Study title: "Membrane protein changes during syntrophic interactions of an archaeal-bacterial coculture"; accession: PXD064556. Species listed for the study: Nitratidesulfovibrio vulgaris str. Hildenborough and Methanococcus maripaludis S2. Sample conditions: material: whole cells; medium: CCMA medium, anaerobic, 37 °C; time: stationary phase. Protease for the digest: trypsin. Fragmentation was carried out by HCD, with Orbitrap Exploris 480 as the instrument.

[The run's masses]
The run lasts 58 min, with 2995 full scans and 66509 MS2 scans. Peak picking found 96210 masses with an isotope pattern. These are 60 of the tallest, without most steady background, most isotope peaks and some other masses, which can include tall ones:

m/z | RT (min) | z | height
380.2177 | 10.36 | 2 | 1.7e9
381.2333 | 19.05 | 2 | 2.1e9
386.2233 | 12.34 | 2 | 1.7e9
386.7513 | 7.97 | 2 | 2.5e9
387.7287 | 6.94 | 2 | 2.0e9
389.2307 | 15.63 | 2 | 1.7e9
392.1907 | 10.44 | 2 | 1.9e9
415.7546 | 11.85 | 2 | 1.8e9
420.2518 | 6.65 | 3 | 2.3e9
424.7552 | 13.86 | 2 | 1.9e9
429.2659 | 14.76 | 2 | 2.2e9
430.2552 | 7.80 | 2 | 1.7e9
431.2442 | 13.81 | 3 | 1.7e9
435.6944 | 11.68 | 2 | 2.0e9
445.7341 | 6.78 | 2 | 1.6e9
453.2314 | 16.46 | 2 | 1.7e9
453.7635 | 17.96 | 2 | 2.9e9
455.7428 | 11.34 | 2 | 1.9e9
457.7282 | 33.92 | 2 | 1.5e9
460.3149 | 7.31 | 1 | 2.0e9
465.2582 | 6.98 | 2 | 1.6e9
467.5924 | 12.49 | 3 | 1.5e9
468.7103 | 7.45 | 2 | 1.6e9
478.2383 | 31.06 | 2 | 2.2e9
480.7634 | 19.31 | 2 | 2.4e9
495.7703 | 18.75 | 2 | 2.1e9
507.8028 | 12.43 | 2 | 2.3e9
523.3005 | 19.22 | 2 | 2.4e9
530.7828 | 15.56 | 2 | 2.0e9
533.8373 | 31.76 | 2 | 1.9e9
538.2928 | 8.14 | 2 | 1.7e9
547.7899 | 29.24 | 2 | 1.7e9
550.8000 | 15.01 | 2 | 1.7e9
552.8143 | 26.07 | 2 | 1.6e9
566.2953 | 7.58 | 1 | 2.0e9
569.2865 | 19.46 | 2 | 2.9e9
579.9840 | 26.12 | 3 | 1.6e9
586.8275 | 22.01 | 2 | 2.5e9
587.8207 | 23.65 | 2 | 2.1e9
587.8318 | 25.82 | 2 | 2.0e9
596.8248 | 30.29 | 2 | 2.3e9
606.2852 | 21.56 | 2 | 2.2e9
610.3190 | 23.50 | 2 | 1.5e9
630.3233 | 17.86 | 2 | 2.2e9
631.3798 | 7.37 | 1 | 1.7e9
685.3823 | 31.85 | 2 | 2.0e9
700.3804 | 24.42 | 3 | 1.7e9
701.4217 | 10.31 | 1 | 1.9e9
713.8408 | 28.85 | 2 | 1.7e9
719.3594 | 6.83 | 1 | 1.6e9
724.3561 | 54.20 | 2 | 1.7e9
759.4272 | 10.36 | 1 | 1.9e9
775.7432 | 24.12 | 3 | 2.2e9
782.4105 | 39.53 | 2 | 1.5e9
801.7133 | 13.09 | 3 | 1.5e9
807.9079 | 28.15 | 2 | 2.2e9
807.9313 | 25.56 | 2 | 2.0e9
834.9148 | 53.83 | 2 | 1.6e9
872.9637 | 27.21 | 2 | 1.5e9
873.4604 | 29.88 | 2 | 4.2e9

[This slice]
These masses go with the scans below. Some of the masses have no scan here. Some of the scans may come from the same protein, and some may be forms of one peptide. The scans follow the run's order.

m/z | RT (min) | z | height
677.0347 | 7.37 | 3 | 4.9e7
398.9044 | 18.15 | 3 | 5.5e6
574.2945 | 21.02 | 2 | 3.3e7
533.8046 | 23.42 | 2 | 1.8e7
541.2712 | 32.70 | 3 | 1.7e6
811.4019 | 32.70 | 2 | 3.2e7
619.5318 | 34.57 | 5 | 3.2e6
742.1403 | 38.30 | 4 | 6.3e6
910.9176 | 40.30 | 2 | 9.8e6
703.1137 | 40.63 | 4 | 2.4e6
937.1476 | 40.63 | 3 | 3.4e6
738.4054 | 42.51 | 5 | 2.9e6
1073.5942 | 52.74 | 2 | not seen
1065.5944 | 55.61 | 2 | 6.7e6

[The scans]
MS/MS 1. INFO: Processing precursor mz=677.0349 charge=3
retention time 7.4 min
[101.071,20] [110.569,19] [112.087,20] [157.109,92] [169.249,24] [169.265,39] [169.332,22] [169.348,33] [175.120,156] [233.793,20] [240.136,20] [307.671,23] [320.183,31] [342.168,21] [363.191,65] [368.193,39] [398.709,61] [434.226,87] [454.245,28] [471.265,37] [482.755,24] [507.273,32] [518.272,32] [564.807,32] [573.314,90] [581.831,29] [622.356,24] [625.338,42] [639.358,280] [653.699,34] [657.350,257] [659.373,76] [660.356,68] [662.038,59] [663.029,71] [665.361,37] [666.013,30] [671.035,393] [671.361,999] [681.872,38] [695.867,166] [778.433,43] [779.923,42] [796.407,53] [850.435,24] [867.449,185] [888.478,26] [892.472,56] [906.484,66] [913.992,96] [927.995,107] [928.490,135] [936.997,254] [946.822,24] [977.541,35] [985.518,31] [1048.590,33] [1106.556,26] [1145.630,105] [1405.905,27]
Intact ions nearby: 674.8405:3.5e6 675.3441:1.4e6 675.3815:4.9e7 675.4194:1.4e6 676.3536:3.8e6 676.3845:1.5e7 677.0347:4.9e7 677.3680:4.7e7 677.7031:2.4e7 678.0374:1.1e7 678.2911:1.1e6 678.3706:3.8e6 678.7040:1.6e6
Putative IDs:
  RPSQQQAAPAAQRPAPQAR (prob. 99%)
Matched peaks:
- 175.120: y_1
- 471.265: y_4
- 639.358: y_6
- 320.183: y_6²⁺
- 581.831: y_11²⁺
- 888.478: y_17²⁺
- 936.997: y_18²⁺
- 363.191: b_6²⁺
- 796.407: b_7
- 398.709: b_7²⁺
- 867.449: b_8
- 434.226: b_8²⁺
- 482.755: b_9²⁺
- 518.272: b_10²⁺
- 1106.556: b_11
- 695.867: b_13²⁺
- 779.923: b_15²⁺
- 892.472: b_17²⁺
- 927.995: b_18²⁺
- 157.109: y_1-H2O
- 454.245: y_4-NH3
- 778.433: y_7-NH3
- 906.484: y_8-NH3
- 977.541: y_9-NH3
- 1145.630: y_11-NH3
- 573.314: y_11-NH3²⁺
- 928.490: y_18-NH3²⁺
- 671.035: prec-H2O³⁺
- 671.361: prec-NH3³⁺
- 240.136: int. AAP
- 368.193: int. QAAP
- 101.071: imm Q
- 112.087: imm R-NH3

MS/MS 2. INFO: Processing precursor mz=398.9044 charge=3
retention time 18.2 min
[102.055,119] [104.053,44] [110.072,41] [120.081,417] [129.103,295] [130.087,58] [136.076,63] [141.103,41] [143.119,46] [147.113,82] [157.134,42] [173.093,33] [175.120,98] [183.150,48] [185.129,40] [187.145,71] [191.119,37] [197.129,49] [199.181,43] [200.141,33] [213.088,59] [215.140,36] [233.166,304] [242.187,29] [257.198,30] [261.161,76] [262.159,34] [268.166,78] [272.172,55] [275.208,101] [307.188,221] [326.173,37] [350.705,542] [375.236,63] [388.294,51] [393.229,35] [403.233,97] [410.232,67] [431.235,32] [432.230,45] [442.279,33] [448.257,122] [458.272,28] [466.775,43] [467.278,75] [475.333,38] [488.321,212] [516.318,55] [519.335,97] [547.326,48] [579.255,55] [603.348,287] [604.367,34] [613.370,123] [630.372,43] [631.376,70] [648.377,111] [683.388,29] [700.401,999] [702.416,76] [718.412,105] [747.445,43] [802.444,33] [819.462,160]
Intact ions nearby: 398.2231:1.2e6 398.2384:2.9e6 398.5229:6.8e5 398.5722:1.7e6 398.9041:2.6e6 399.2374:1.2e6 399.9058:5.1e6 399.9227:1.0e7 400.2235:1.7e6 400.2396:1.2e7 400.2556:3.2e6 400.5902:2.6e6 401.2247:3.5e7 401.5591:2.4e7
Putative IDs:
  KATFVEMLKK (prob. 99%)
Matched peaks:
- 147.113: y_1
- 275.208: y_2
- 388.294: y_3
- 519.335: y_4
- 648.377: y_5
- 747.445: y_6
- 200.141: b_2
- 448.257: b_4
- 547.326: b_5
- 129.103: y_1-H2O
- 130.087: y_1-NH3
- 257.198: y_2-H2O
- 630.372: y_5-H2O
- 431.235: b_4-NH3
- 393.229: prec-NH3³⁺
- 102.055: imm E
- 104.053: imm M
- 120.081: imm F

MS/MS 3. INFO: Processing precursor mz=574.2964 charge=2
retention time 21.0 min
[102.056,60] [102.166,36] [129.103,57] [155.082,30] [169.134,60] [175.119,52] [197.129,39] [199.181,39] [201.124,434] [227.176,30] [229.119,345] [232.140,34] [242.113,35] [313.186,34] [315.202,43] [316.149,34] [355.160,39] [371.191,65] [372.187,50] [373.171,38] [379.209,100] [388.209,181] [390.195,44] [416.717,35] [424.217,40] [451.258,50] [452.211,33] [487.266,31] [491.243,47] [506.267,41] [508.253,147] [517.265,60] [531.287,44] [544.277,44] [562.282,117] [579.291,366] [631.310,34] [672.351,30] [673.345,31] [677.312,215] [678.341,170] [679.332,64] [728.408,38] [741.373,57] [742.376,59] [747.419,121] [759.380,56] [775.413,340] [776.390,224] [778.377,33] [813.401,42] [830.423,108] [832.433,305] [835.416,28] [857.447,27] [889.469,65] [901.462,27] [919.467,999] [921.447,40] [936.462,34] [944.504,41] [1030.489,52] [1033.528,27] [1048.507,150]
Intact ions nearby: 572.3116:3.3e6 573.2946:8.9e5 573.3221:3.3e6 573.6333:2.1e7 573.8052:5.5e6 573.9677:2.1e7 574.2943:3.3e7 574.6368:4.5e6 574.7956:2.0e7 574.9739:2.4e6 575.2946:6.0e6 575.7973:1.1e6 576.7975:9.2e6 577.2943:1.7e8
Putative IDs:
  VESGPVAEFGR (prob. 99%)
Matched peaks:
- 175.119: y_1
- 232.140: y_2
- 379.209: y_3
- 508.253: y_4
- 579.291: y_5
- 775.413: y_7
- 388.209: y_7²⁺
- 832.433: y_8
- 416.717: y_8²⁺
- 919.467: y_9
- 1048.507: y_10
- 229.119: b_2
- 316.149: b_3
- 373.171: b_4
- 901.462: y_9-H2O
- 1030.489: y_10-H2O
- 355.160: b_4-H2O
- 452.211: b_5-H2O
- 201.124: a_2
- 155.082: int. GP
- 169.134: int. PV-CO
- 197.129: int. PV
- 242.113: int. SGP
- 544.277: int. PVAEF
- 102.056: imm E

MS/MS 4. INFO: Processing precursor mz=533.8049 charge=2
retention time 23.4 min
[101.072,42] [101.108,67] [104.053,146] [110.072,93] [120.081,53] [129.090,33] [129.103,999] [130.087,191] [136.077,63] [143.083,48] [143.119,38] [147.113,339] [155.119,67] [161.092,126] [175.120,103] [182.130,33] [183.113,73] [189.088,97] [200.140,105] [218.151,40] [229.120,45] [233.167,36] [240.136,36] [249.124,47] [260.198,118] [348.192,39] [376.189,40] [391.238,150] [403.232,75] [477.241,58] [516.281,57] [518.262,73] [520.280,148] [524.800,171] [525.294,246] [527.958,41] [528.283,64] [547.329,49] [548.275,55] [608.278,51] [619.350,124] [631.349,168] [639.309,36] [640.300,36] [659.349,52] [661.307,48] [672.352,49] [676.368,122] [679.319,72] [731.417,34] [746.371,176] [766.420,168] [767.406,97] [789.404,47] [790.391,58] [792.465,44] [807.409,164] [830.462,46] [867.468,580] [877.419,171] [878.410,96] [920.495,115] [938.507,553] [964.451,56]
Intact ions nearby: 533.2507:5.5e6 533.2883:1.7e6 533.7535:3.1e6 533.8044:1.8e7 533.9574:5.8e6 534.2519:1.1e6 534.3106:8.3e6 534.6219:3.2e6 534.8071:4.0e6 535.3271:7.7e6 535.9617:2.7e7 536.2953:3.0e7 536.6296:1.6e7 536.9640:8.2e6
Against scan 2, this peptide measures about 128.10 Da lighter. Shared peaks include scan 2's b_2, b_5 and y_1. Moved by the same mass: that scan's y_3 to 260.198 (y_2 here), y_4 to 391.238 (y_3 here), y_5 to 520.280 (y_4 here), y_6 to 619.350 (y_5 here).
Putative IDs:
  KATFVEMLK (prob. 99%)
Matched peaks:
- 147.113: y_1
- 260.198: y_2
- 391.238: y_3
- 520.280: y_4
- 619.350: y_5
- 766.420: y_6
- 867.468: y_7
- 938.507: y_8
- 200.140: b_2
- 547.329: b_5
- 676.368: b_6
- 807.409: b_7
- 920.495: b_8
- 129.103: y_1-H2O
- 130.087: y_1-NH3
- 182.130: b_2-H2O
- 183.113: b_2-NH3
- 659.349: b_6-NH3
- 789.404: b_7-H2O
- 101.108: a_1
- 524.800: prec-H2O²⁺
- 525.294: prec-NH3²⁺
- 229.120: int. VE
- 249.124: int. TF
- 348.192: int. TFV
- 376.189: int. FVE
- 104.053: imm M
- 120.081: imm F

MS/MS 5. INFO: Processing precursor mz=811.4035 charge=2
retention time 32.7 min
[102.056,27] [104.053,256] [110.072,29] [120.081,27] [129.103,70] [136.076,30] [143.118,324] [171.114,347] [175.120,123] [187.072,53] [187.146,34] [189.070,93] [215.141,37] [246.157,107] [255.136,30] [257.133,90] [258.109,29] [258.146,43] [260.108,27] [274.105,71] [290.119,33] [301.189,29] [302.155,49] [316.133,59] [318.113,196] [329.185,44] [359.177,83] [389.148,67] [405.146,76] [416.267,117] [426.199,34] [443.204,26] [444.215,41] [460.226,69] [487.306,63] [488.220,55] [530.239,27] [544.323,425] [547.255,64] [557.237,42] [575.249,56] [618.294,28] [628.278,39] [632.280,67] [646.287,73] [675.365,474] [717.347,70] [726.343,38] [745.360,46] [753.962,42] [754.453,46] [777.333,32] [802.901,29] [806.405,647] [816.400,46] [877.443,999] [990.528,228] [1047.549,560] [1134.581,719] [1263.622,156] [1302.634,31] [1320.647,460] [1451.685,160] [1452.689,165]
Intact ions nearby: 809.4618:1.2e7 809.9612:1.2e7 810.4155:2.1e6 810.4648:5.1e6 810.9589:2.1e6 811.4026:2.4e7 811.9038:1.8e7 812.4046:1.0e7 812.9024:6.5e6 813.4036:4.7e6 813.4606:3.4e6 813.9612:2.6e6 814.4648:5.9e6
Putative IDs:
  AVMGESGLAMMGAGIAR (prob. 99%)
Matched peaks:
- 175.120: y_1
- 246.157: y_2
- 416.267: y_4
- 487.306: y_5
- 544.323: y_6
- 675.365: y_7
- 806.405: y_8
- 877.443: y_9
- 990.528: y_10
- 1047.549: y_11
- 1134.581: y_12
- 1263.622: y_13
- 1320.647: y_14
- 1451.685: y_15
- 726.343: y_15²⁺
- 171.114: b_2
- 302.155: b_3
- 359.177: b_4
- 488.220: b_5
- 575.249: b_6
- 632.280: b_7
- 745.360: b_8
- 816.400: b_9
- 1302.634: y_14-H2O
- 717.347: y_15-H2O²⁺
- 557.237: b_6-H2O
- 143.118: a_2
- 460.226: a_5
- 547.255: a_6
- 187.072: int. GE
- 189.070: int. MG
- 258.146: int. SGL
- 260.108: int. MGA
- 274.105: int. GES
- 318.113: int. MGE
- 329.185: int. SGLA
- 405.146: int. MGES
- 102.056: imm E
- 104.053: imm M
- 1452.689: y_15 isotope

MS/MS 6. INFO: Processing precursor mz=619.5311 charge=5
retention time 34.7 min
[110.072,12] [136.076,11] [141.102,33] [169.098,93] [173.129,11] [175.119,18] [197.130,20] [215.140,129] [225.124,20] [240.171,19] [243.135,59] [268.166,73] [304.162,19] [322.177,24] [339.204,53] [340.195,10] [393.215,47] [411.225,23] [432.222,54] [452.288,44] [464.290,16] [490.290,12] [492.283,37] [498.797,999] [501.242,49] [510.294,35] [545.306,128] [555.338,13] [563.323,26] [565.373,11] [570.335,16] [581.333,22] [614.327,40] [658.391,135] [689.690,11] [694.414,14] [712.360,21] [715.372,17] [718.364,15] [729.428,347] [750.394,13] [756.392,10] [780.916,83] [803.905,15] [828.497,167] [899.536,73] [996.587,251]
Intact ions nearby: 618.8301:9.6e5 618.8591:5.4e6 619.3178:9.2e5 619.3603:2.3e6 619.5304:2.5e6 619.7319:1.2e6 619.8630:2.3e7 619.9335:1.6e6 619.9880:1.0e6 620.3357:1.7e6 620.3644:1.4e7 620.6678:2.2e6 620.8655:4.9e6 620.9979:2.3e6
Putative IDs:
  KRLEAAEQGIADFREHVDSLITIPNDR (prob. 60%)
Matched peaks:
- 175.119: y_1
- 501.242: y_4
- 614.327: y_5
- 715.372: y_6
- 718.364: b_19³⁺
- 110.072: imm H
Looks chimeric with: ELPAVAILQER (2+, m/z 619.86): b_2 243.135, y_2 304.162, b_4 411.225, y_3 432.222, b_5 510.294, y_4 545.306, b_6 581.333, y_5 658.391, b_7 694.414, y_6 729.428, y_7 828.497, y_8 899.536, y_9 996.587

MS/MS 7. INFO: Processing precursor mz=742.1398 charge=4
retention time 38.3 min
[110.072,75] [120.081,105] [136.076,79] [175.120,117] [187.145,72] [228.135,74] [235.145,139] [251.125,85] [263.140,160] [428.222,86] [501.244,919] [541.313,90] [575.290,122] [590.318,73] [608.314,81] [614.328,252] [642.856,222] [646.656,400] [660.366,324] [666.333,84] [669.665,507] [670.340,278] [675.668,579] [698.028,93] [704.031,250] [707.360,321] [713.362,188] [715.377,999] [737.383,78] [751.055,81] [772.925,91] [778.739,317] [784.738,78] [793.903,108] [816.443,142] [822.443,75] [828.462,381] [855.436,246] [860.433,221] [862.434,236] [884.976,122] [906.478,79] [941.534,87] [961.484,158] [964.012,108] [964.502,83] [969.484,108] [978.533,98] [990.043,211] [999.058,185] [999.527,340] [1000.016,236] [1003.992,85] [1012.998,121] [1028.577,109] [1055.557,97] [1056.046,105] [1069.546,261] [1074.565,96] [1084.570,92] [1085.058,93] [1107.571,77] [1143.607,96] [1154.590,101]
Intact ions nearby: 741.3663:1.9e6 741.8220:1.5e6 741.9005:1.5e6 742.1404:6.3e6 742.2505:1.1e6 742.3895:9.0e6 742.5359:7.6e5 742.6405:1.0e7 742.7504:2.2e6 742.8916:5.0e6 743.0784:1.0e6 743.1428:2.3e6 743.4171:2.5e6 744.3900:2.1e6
Putative IDs:
  RLEAAEQGIADFREHVDSLITIPNDR (prob. 99%)
Matched peaks:
- 175.120: y_1
- 501.244: y_4
- 251.125: y_4²⁺
- 614.328: y_5
- 715.377: y_6
- 828.462: y_7
- 1028.577: y_9
- 1143.607: y_10
- 906.478: y_15²⁺
- 1056.046: y_18²⁺
- 1084.570: y_19²⁺
- 541.313: b_5
- 855.436: b_8
- 428.222: b_8²⁺
- 1154.590: b_11
- 793.903: b_14²⁺
- 862.434: b_15²⁺
- 575.290: b_15³⁺
- 608.314: b_16³⁺
- 969.484: b_17²⁺
- 646.656: b_17³⁺
- 1012.998: b_18²⁺
- 675.668: b_18³⁺
- 1069.546: b_19²⁺
- 713.362: b_19³⁺
- 751.055: b_20³⁺
- 784.738: b_21³⁺
- 1003.992: b_18-H2O²⁺
- 110.072: imm H
- 120.081: imm F

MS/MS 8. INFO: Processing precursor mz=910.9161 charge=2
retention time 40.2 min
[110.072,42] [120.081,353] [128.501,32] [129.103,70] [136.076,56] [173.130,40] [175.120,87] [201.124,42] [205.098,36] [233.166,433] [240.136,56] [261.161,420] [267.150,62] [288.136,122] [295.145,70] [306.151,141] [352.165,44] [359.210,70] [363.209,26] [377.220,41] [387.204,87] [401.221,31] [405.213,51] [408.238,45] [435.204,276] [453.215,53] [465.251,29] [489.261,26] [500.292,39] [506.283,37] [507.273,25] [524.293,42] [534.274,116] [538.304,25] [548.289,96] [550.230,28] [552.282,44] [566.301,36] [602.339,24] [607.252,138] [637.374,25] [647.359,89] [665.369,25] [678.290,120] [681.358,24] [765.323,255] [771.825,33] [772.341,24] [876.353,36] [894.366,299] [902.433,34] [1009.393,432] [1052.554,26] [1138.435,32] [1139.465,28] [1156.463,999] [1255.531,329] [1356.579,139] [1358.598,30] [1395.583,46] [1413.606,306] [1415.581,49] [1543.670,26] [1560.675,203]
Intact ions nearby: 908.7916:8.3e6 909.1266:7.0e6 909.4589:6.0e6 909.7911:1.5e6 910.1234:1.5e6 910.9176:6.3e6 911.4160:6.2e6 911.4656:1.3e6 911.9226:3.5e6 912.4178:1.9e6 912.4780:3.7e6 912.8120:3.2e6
Putative IDs:
  IFFGTVFDESAGDEMR (prob. 99%)
Matched peaks:
- 175.120: y_1
- 435.204: y_3
- 550.230: y_4
- 607.252: y_5
- 678.290: y_6
- 765.323: y_7
- 894.366: y_8
- 1009.393: y_9
- 1156.463: y_10
- 1255.531: y_11
- 1356.579: y_12
- 1413.606: y_13
- 1560.675: y_14
- 261.161: b_2
- 465.251: b_4
- 566.301: b_5
- 665.369: b_6
- 876.353: y_8-H2O
- 1395.583: y_13-H2O
- 548.289: b_5-H2O
- 647.359: b_6-H2O
- 233.166: a_2
- 538.304: a_5
- 637.374: a_6
- 173.130: int. TV-CO
- 201.124: int. TV
- 205.098: int. FG
- 267.150: int. FF-CO
- 295.145: int. FF
- 352.165: int. FFG
- 405.213: int. FGTV
- 453.215: int. FFGT
- 120.081: imm F

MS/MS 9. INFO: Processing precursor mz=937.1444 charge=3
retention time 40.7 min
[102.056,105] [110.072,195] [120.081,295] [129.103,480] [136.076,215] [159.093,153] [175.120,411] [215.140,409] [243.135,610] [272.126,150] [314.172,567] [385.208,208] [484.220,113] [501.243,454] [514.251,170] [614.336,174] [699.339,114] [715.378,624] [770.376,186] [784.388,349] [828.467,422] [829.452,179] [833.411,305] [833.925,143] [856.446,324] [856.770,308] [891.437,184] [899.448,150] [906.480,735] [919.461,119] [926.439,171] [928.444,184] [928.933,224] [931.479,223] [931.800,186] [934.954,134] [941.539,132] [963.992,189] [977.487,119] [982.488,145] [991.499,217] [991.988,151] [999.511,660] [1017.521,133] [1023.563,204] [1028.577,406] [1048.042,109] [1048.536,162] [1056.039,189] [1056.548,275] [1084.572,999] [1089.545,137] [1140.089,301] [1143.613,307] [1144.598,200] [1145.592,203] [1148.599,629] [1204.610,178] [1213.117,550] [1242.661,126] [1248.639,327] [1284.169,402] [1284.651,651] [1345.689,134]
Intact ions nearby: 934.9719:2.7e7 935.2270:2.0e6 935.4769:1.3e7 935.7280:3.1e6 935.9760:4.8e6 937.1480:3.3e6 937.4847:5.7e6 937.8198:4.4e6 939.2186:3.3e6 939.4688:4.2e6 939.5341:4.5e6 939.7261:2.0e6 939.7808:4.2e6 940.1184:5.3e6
Compared with scan 7, the neutral mass is about 156.12 Da lighter. Recurring here: scan 7's y_5, y_6, y_7, y_9, y_10, y_15²⁺, y_18²⁺ and y_19²⁺. Moved by the same mass, divided by the ion's charge: scan 7's b_15²⁺ to 784.388 (b_14²⁺ here), b_17²⁺ to 891.437 (b_16²⁺ here), b_18²⁺ to 934.954 (b_17²⁺ here), b_19²⁺ to 991.499 (b_18²⁺ here).
Putative IDs:
  LEAAEQGIADFREHVDSLITIPNDR (prob. 99%)
Matched peaks:
- 175.120: y_1
- 501.243: y_4
- 614.336: y_5
- 715.378: y_6
- 828.467: y_7
- 941.539: y_8
- 1028.577: y_9
- 1143.613: y_10
- 1242.661: y_11
- 906.480: y_15²⁺
- 963.992: y_16²⁺
- 999.511: y_17²⁺
- 1056.039: y_18²⁺
- 1084.572: y_19²⁺
- 1148.599: y_20²⁺
- 1213.117: y_21²⁺
- 1248.639: y_22²⁺
- 1284.169: y_23²⁺
- 899.448: y_24³⁺
- 243.135: b_2
- 314.172: b_3
- 385.208: b_4
- 514.251: b_5
- 699.339: b_7
- 784.388: b_14²⁺
- 833.925: b_15²⁺
- 891.437: b_16²⁺
- 934.954: b_17²⁺
- 991.499: b_18²⁺
- 1048.042: b_19²⁺
- 484.220: y_4-NH3
- 1140.089: y_20-NH3²⁺
- 1204.610: y_21-NH3²⁺
- 1284.651: b_12-NH3
- 926.439: b_17-NH3²⁺
- 982.488: b_18-H2O²⁺
- 1089.545: b_20-H2O²⁺
- 215.140: a_2
- 931.479: prec-NH3³⁺
- 272.126: int. EAA
- 102.056: imm E
- 110.072: imm H
- 120.081: imm F
- 1048.536: b_19²⁺ isotope
- 1056.548: y_18²⁺ isotope

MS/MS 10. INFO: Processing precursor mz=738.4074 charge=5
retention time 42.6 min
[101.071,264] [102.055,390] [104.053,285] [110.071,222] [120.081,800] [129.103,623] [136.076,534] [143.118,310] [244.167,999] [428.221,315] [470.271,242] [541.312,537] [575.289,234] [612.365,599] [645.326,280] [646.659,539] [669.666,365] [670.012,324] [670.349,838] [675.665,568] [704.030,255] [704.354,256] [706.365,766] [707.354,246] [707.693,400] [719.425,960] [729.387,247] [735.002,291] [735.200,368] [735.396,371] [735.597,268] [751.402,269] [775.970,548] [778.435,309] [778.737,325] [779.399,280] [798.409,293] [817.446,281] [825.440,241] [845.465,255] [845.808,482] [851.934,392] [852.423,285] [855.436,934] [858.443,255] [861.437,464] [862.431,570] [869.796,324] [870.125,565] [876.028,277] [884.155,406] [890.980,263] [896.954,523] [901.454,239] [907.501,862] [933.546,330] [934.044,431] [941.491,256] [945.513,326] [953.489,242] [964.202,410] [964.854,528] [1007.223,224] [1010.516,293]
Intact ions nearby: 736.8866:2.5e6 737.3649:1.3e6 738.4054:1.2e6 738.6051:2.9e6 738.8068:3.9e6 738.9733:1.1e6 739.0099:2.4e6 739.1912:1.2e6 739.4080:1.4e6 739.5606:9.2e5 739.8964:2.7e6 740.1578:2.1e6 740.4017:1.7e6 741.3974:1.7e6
Relative to scan 7, this peptide measures about 722.47 Da heavier. Shared peaks include that scan's b_5, b_8, b_8²⁺, b_15²⁺, b_15³⁺, b_17³⁺ and b_18³⁺. Shifted by that mass, divided by the ion's charge: scan 7's y_4²⁺ to 612.365 (y_11²⁺ here).
Putative IDs:
  RLEAAEQGIADFREHVDSLITIPNDRLLSLAPK (prob. 99%)
Matched peaks:
- 244.167: y_2
- 612.365: y_11²⁺
- 719.425: y_13²⁺
- 775.970: y_14²⁺
- 876.028: y_16²⁺
- 933.546: y_17²⁺
- 845.465: y_22³⁺
- 907.501: y_24³⁺
- 964.202: y_26³⁺
- 470.271: b_4
- 541.312: b_5
- 670.349: b_6
- 798.409: b_7
- 855.436: b_8
- 428.221: b_8²⁺
- 729.387: b_13²⁺
- 862.431: b_15²⁺
- 575.289: b_15³⁺
- 646.659: b_17³⁺
- 675.665: b_18³⁺
- 129.103: y_1-H2O
- 735.002: prec-NH3⁵⁺
- 101.071: imm Q
- 102.055: imm E
- 110.071: imm H
- 120.081: imm F
- 735.200: prec-NH3⁵⁺ isotope
- 735.396: prec-NH3⁵⁺ 2nd isotope
- 735.597: prec-NH3⁵⁺ 3rd isotope
- 934.044: y_17²⁺ isotope

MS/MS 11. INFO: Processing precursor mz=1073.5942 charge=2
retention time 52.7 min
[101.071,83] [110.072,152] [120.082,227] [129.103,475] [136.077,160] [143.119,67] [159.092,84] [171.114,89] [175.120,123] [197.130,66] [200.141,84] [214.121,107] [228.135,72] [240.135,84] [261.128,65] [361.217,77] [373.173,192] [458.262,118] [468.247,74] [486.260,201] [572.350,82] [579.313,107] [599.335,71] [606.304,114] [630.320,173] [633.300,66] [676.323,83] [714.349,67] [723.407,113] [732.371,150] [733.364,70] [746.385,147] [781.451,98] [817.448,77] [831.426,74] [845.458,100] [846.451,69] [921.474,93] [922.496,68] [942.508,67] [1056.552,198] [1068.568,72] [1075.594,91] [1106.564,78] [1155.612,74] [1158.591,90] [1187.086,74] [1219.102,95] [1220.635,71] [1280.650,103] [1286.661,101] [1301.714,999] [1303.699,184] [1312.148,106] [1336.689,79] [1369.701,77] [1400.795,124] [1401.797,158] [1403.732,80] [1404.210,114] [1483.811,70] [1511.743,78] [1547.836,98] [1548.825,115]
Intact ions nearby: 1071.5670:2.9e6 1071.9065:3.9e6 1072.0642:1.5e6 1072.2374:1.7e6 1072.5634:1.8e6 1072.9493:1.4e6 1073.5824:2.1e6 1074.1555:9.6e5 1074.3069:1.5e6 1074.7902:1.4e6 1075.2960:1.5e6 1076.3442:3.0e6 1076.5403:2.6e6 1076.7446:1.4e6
Putative IDs:
  GISDLIM[Oxidation]VPGLINLDFADVK (prob. 90%)
Matched peaks:
- 361.217: y_3
- 579.313: y_5
- 921.474: y_8
- 1301.714: y_12
- 1400.795: y_13
- 1547.836: y_14
- 171.114: b_2
- 373.173: b_4
- 486.260: b_5
- 599.335: b_6
- 746.385: b_7
- 845.458: b_8
- 942.508: b_9
- 129.103: y_1-H2O
- 676.323: y_6-H2O
- 240.135: b_3-H2O
- 468.247: b_5-H2O
- 781.451: b_8-CH4SO
- 143.119: a_2
- 458.262: a_5
- 120.082: imm F
- 1401.797: y_13 isotope

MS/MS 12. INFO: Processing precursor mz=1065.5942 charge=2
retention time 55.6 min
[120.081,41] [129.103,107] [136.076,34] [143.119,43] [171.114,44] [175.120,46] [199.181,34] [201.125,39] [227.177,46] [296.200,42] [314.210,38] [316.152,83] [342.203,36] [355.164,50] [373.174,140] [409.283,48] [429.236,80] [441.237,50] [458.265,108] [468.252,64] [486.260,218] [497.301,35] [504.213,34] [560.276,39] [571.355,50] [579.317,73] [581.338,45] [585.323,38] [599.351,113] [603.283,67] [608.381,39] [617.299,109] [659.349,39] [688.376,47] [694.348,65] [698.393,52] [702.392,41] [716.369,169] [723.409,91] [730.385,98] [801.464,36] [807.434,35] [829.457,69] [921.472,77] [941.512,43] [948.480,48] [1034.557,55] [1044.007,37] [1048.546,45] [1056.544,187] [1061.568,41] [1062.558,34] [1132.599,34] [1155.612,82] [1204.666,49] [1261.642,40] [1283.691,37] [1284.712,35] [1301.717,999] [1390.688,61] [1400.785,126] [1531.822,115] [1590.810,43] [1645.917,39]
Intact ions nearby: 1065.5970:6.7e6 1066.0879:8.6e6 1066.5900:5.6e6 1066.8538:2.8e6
Relative to scan 11, this peptide measures about 16.00 Da lighter. Recurring here: scan 11's b_2, b_4, b_5, y_5, y_8, y_12 and y_13. Shifted by that mass: scan 11's b_7 to 730.385, b_8 to 829.457, y_14 to 1531.822.
Putative IDs:
  GISDLIMVPGLINLDFADVK (prob. 90%)
Matched peaks:
- 579.317: y_5
- 694.348: y_6
- 807.434: y_7
- 921.472: y_8
- 1034.557: y_9
- 1204.666: y_11
- 1301.717: y_12
- 1400.785: y_13
- 1531.822: y_14
- 171.114: b_2
- 373.174: b_4
- 486.260: b_5
- 730.385: b_7
- 829.457: b_8
- 129.103: y_1-H2O
- 355.164: b_4-H2O
- 468.252: b_5-H2O
- 581.338: b_6-H2O
- 143.119: a_2
- 458.265: a_5
- 702.392: a_7
- 199.181: int. LI-CO
- 201.125: int. IS
- 227.177: int. LI
- 316.152: int. ISD
- 342.203: int. DLI
- 429.236: int. ISDL
- 608.381: int. PGLINL
- 120.081: imm F

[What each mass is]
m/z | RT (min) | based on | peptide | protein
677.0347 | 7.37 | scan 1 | RPSQQQAAPAAQRPAPQAR | ftsZ
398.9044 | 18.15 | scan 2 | KATFVEMLKK | ftsZ
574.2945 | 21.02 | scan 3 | VESGPVAEFGR | ftsZ
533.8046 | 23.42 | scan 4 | KATFVEMLK | ftsZ
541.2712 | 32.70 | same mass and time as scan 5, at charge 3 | AVMGESGLAMMGAGIAR | ftsZ
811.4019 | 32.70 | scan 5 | AVMGESGLAMMGAGIAR | ftsZ
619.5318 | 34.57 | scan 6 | KRLEAAEQGIADFREHVDSLITIPNDR (uncertain) | ftsZ, if the peptide is right
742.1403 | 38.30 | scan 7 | RLEAAEQGIADFREHVDSLITIPNDR | ftsZ
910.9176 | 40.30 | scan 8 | IFFGTVFDESAGDEMR | ftsZ
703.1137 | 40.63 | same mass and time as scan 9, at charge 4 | LEAAEQGIADFREHVDSLITIPNDR | ftsZ
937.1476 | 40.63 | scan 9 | LEAAEQGIADFREHVDSLITIPNDR | ftsZ
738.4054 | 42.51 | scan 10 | RLEAAEQGIADFREHVDSLITIPNDRLLSLAPK | ftsZ
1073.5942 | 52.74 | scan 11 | GISDLIM[Oxidation]VPGLINLDFADVK | ftsZ
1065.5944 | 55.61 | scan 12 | GISDLIMVPGLINLDFADVK | ftsZ

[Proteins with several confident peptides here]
- Scans 1, 2, 3, 4, 5, 7, 8, 9, 10, 11 and 12: 10 peptides of Cell division protein FtsZ (ftsZ, Q728V3, Nitratidesulfovibrio vulgaris). These scans cover residues 143-185, 196-232, 293-308 and 338-367 of its 449 residues. Scan 6 may belong here too.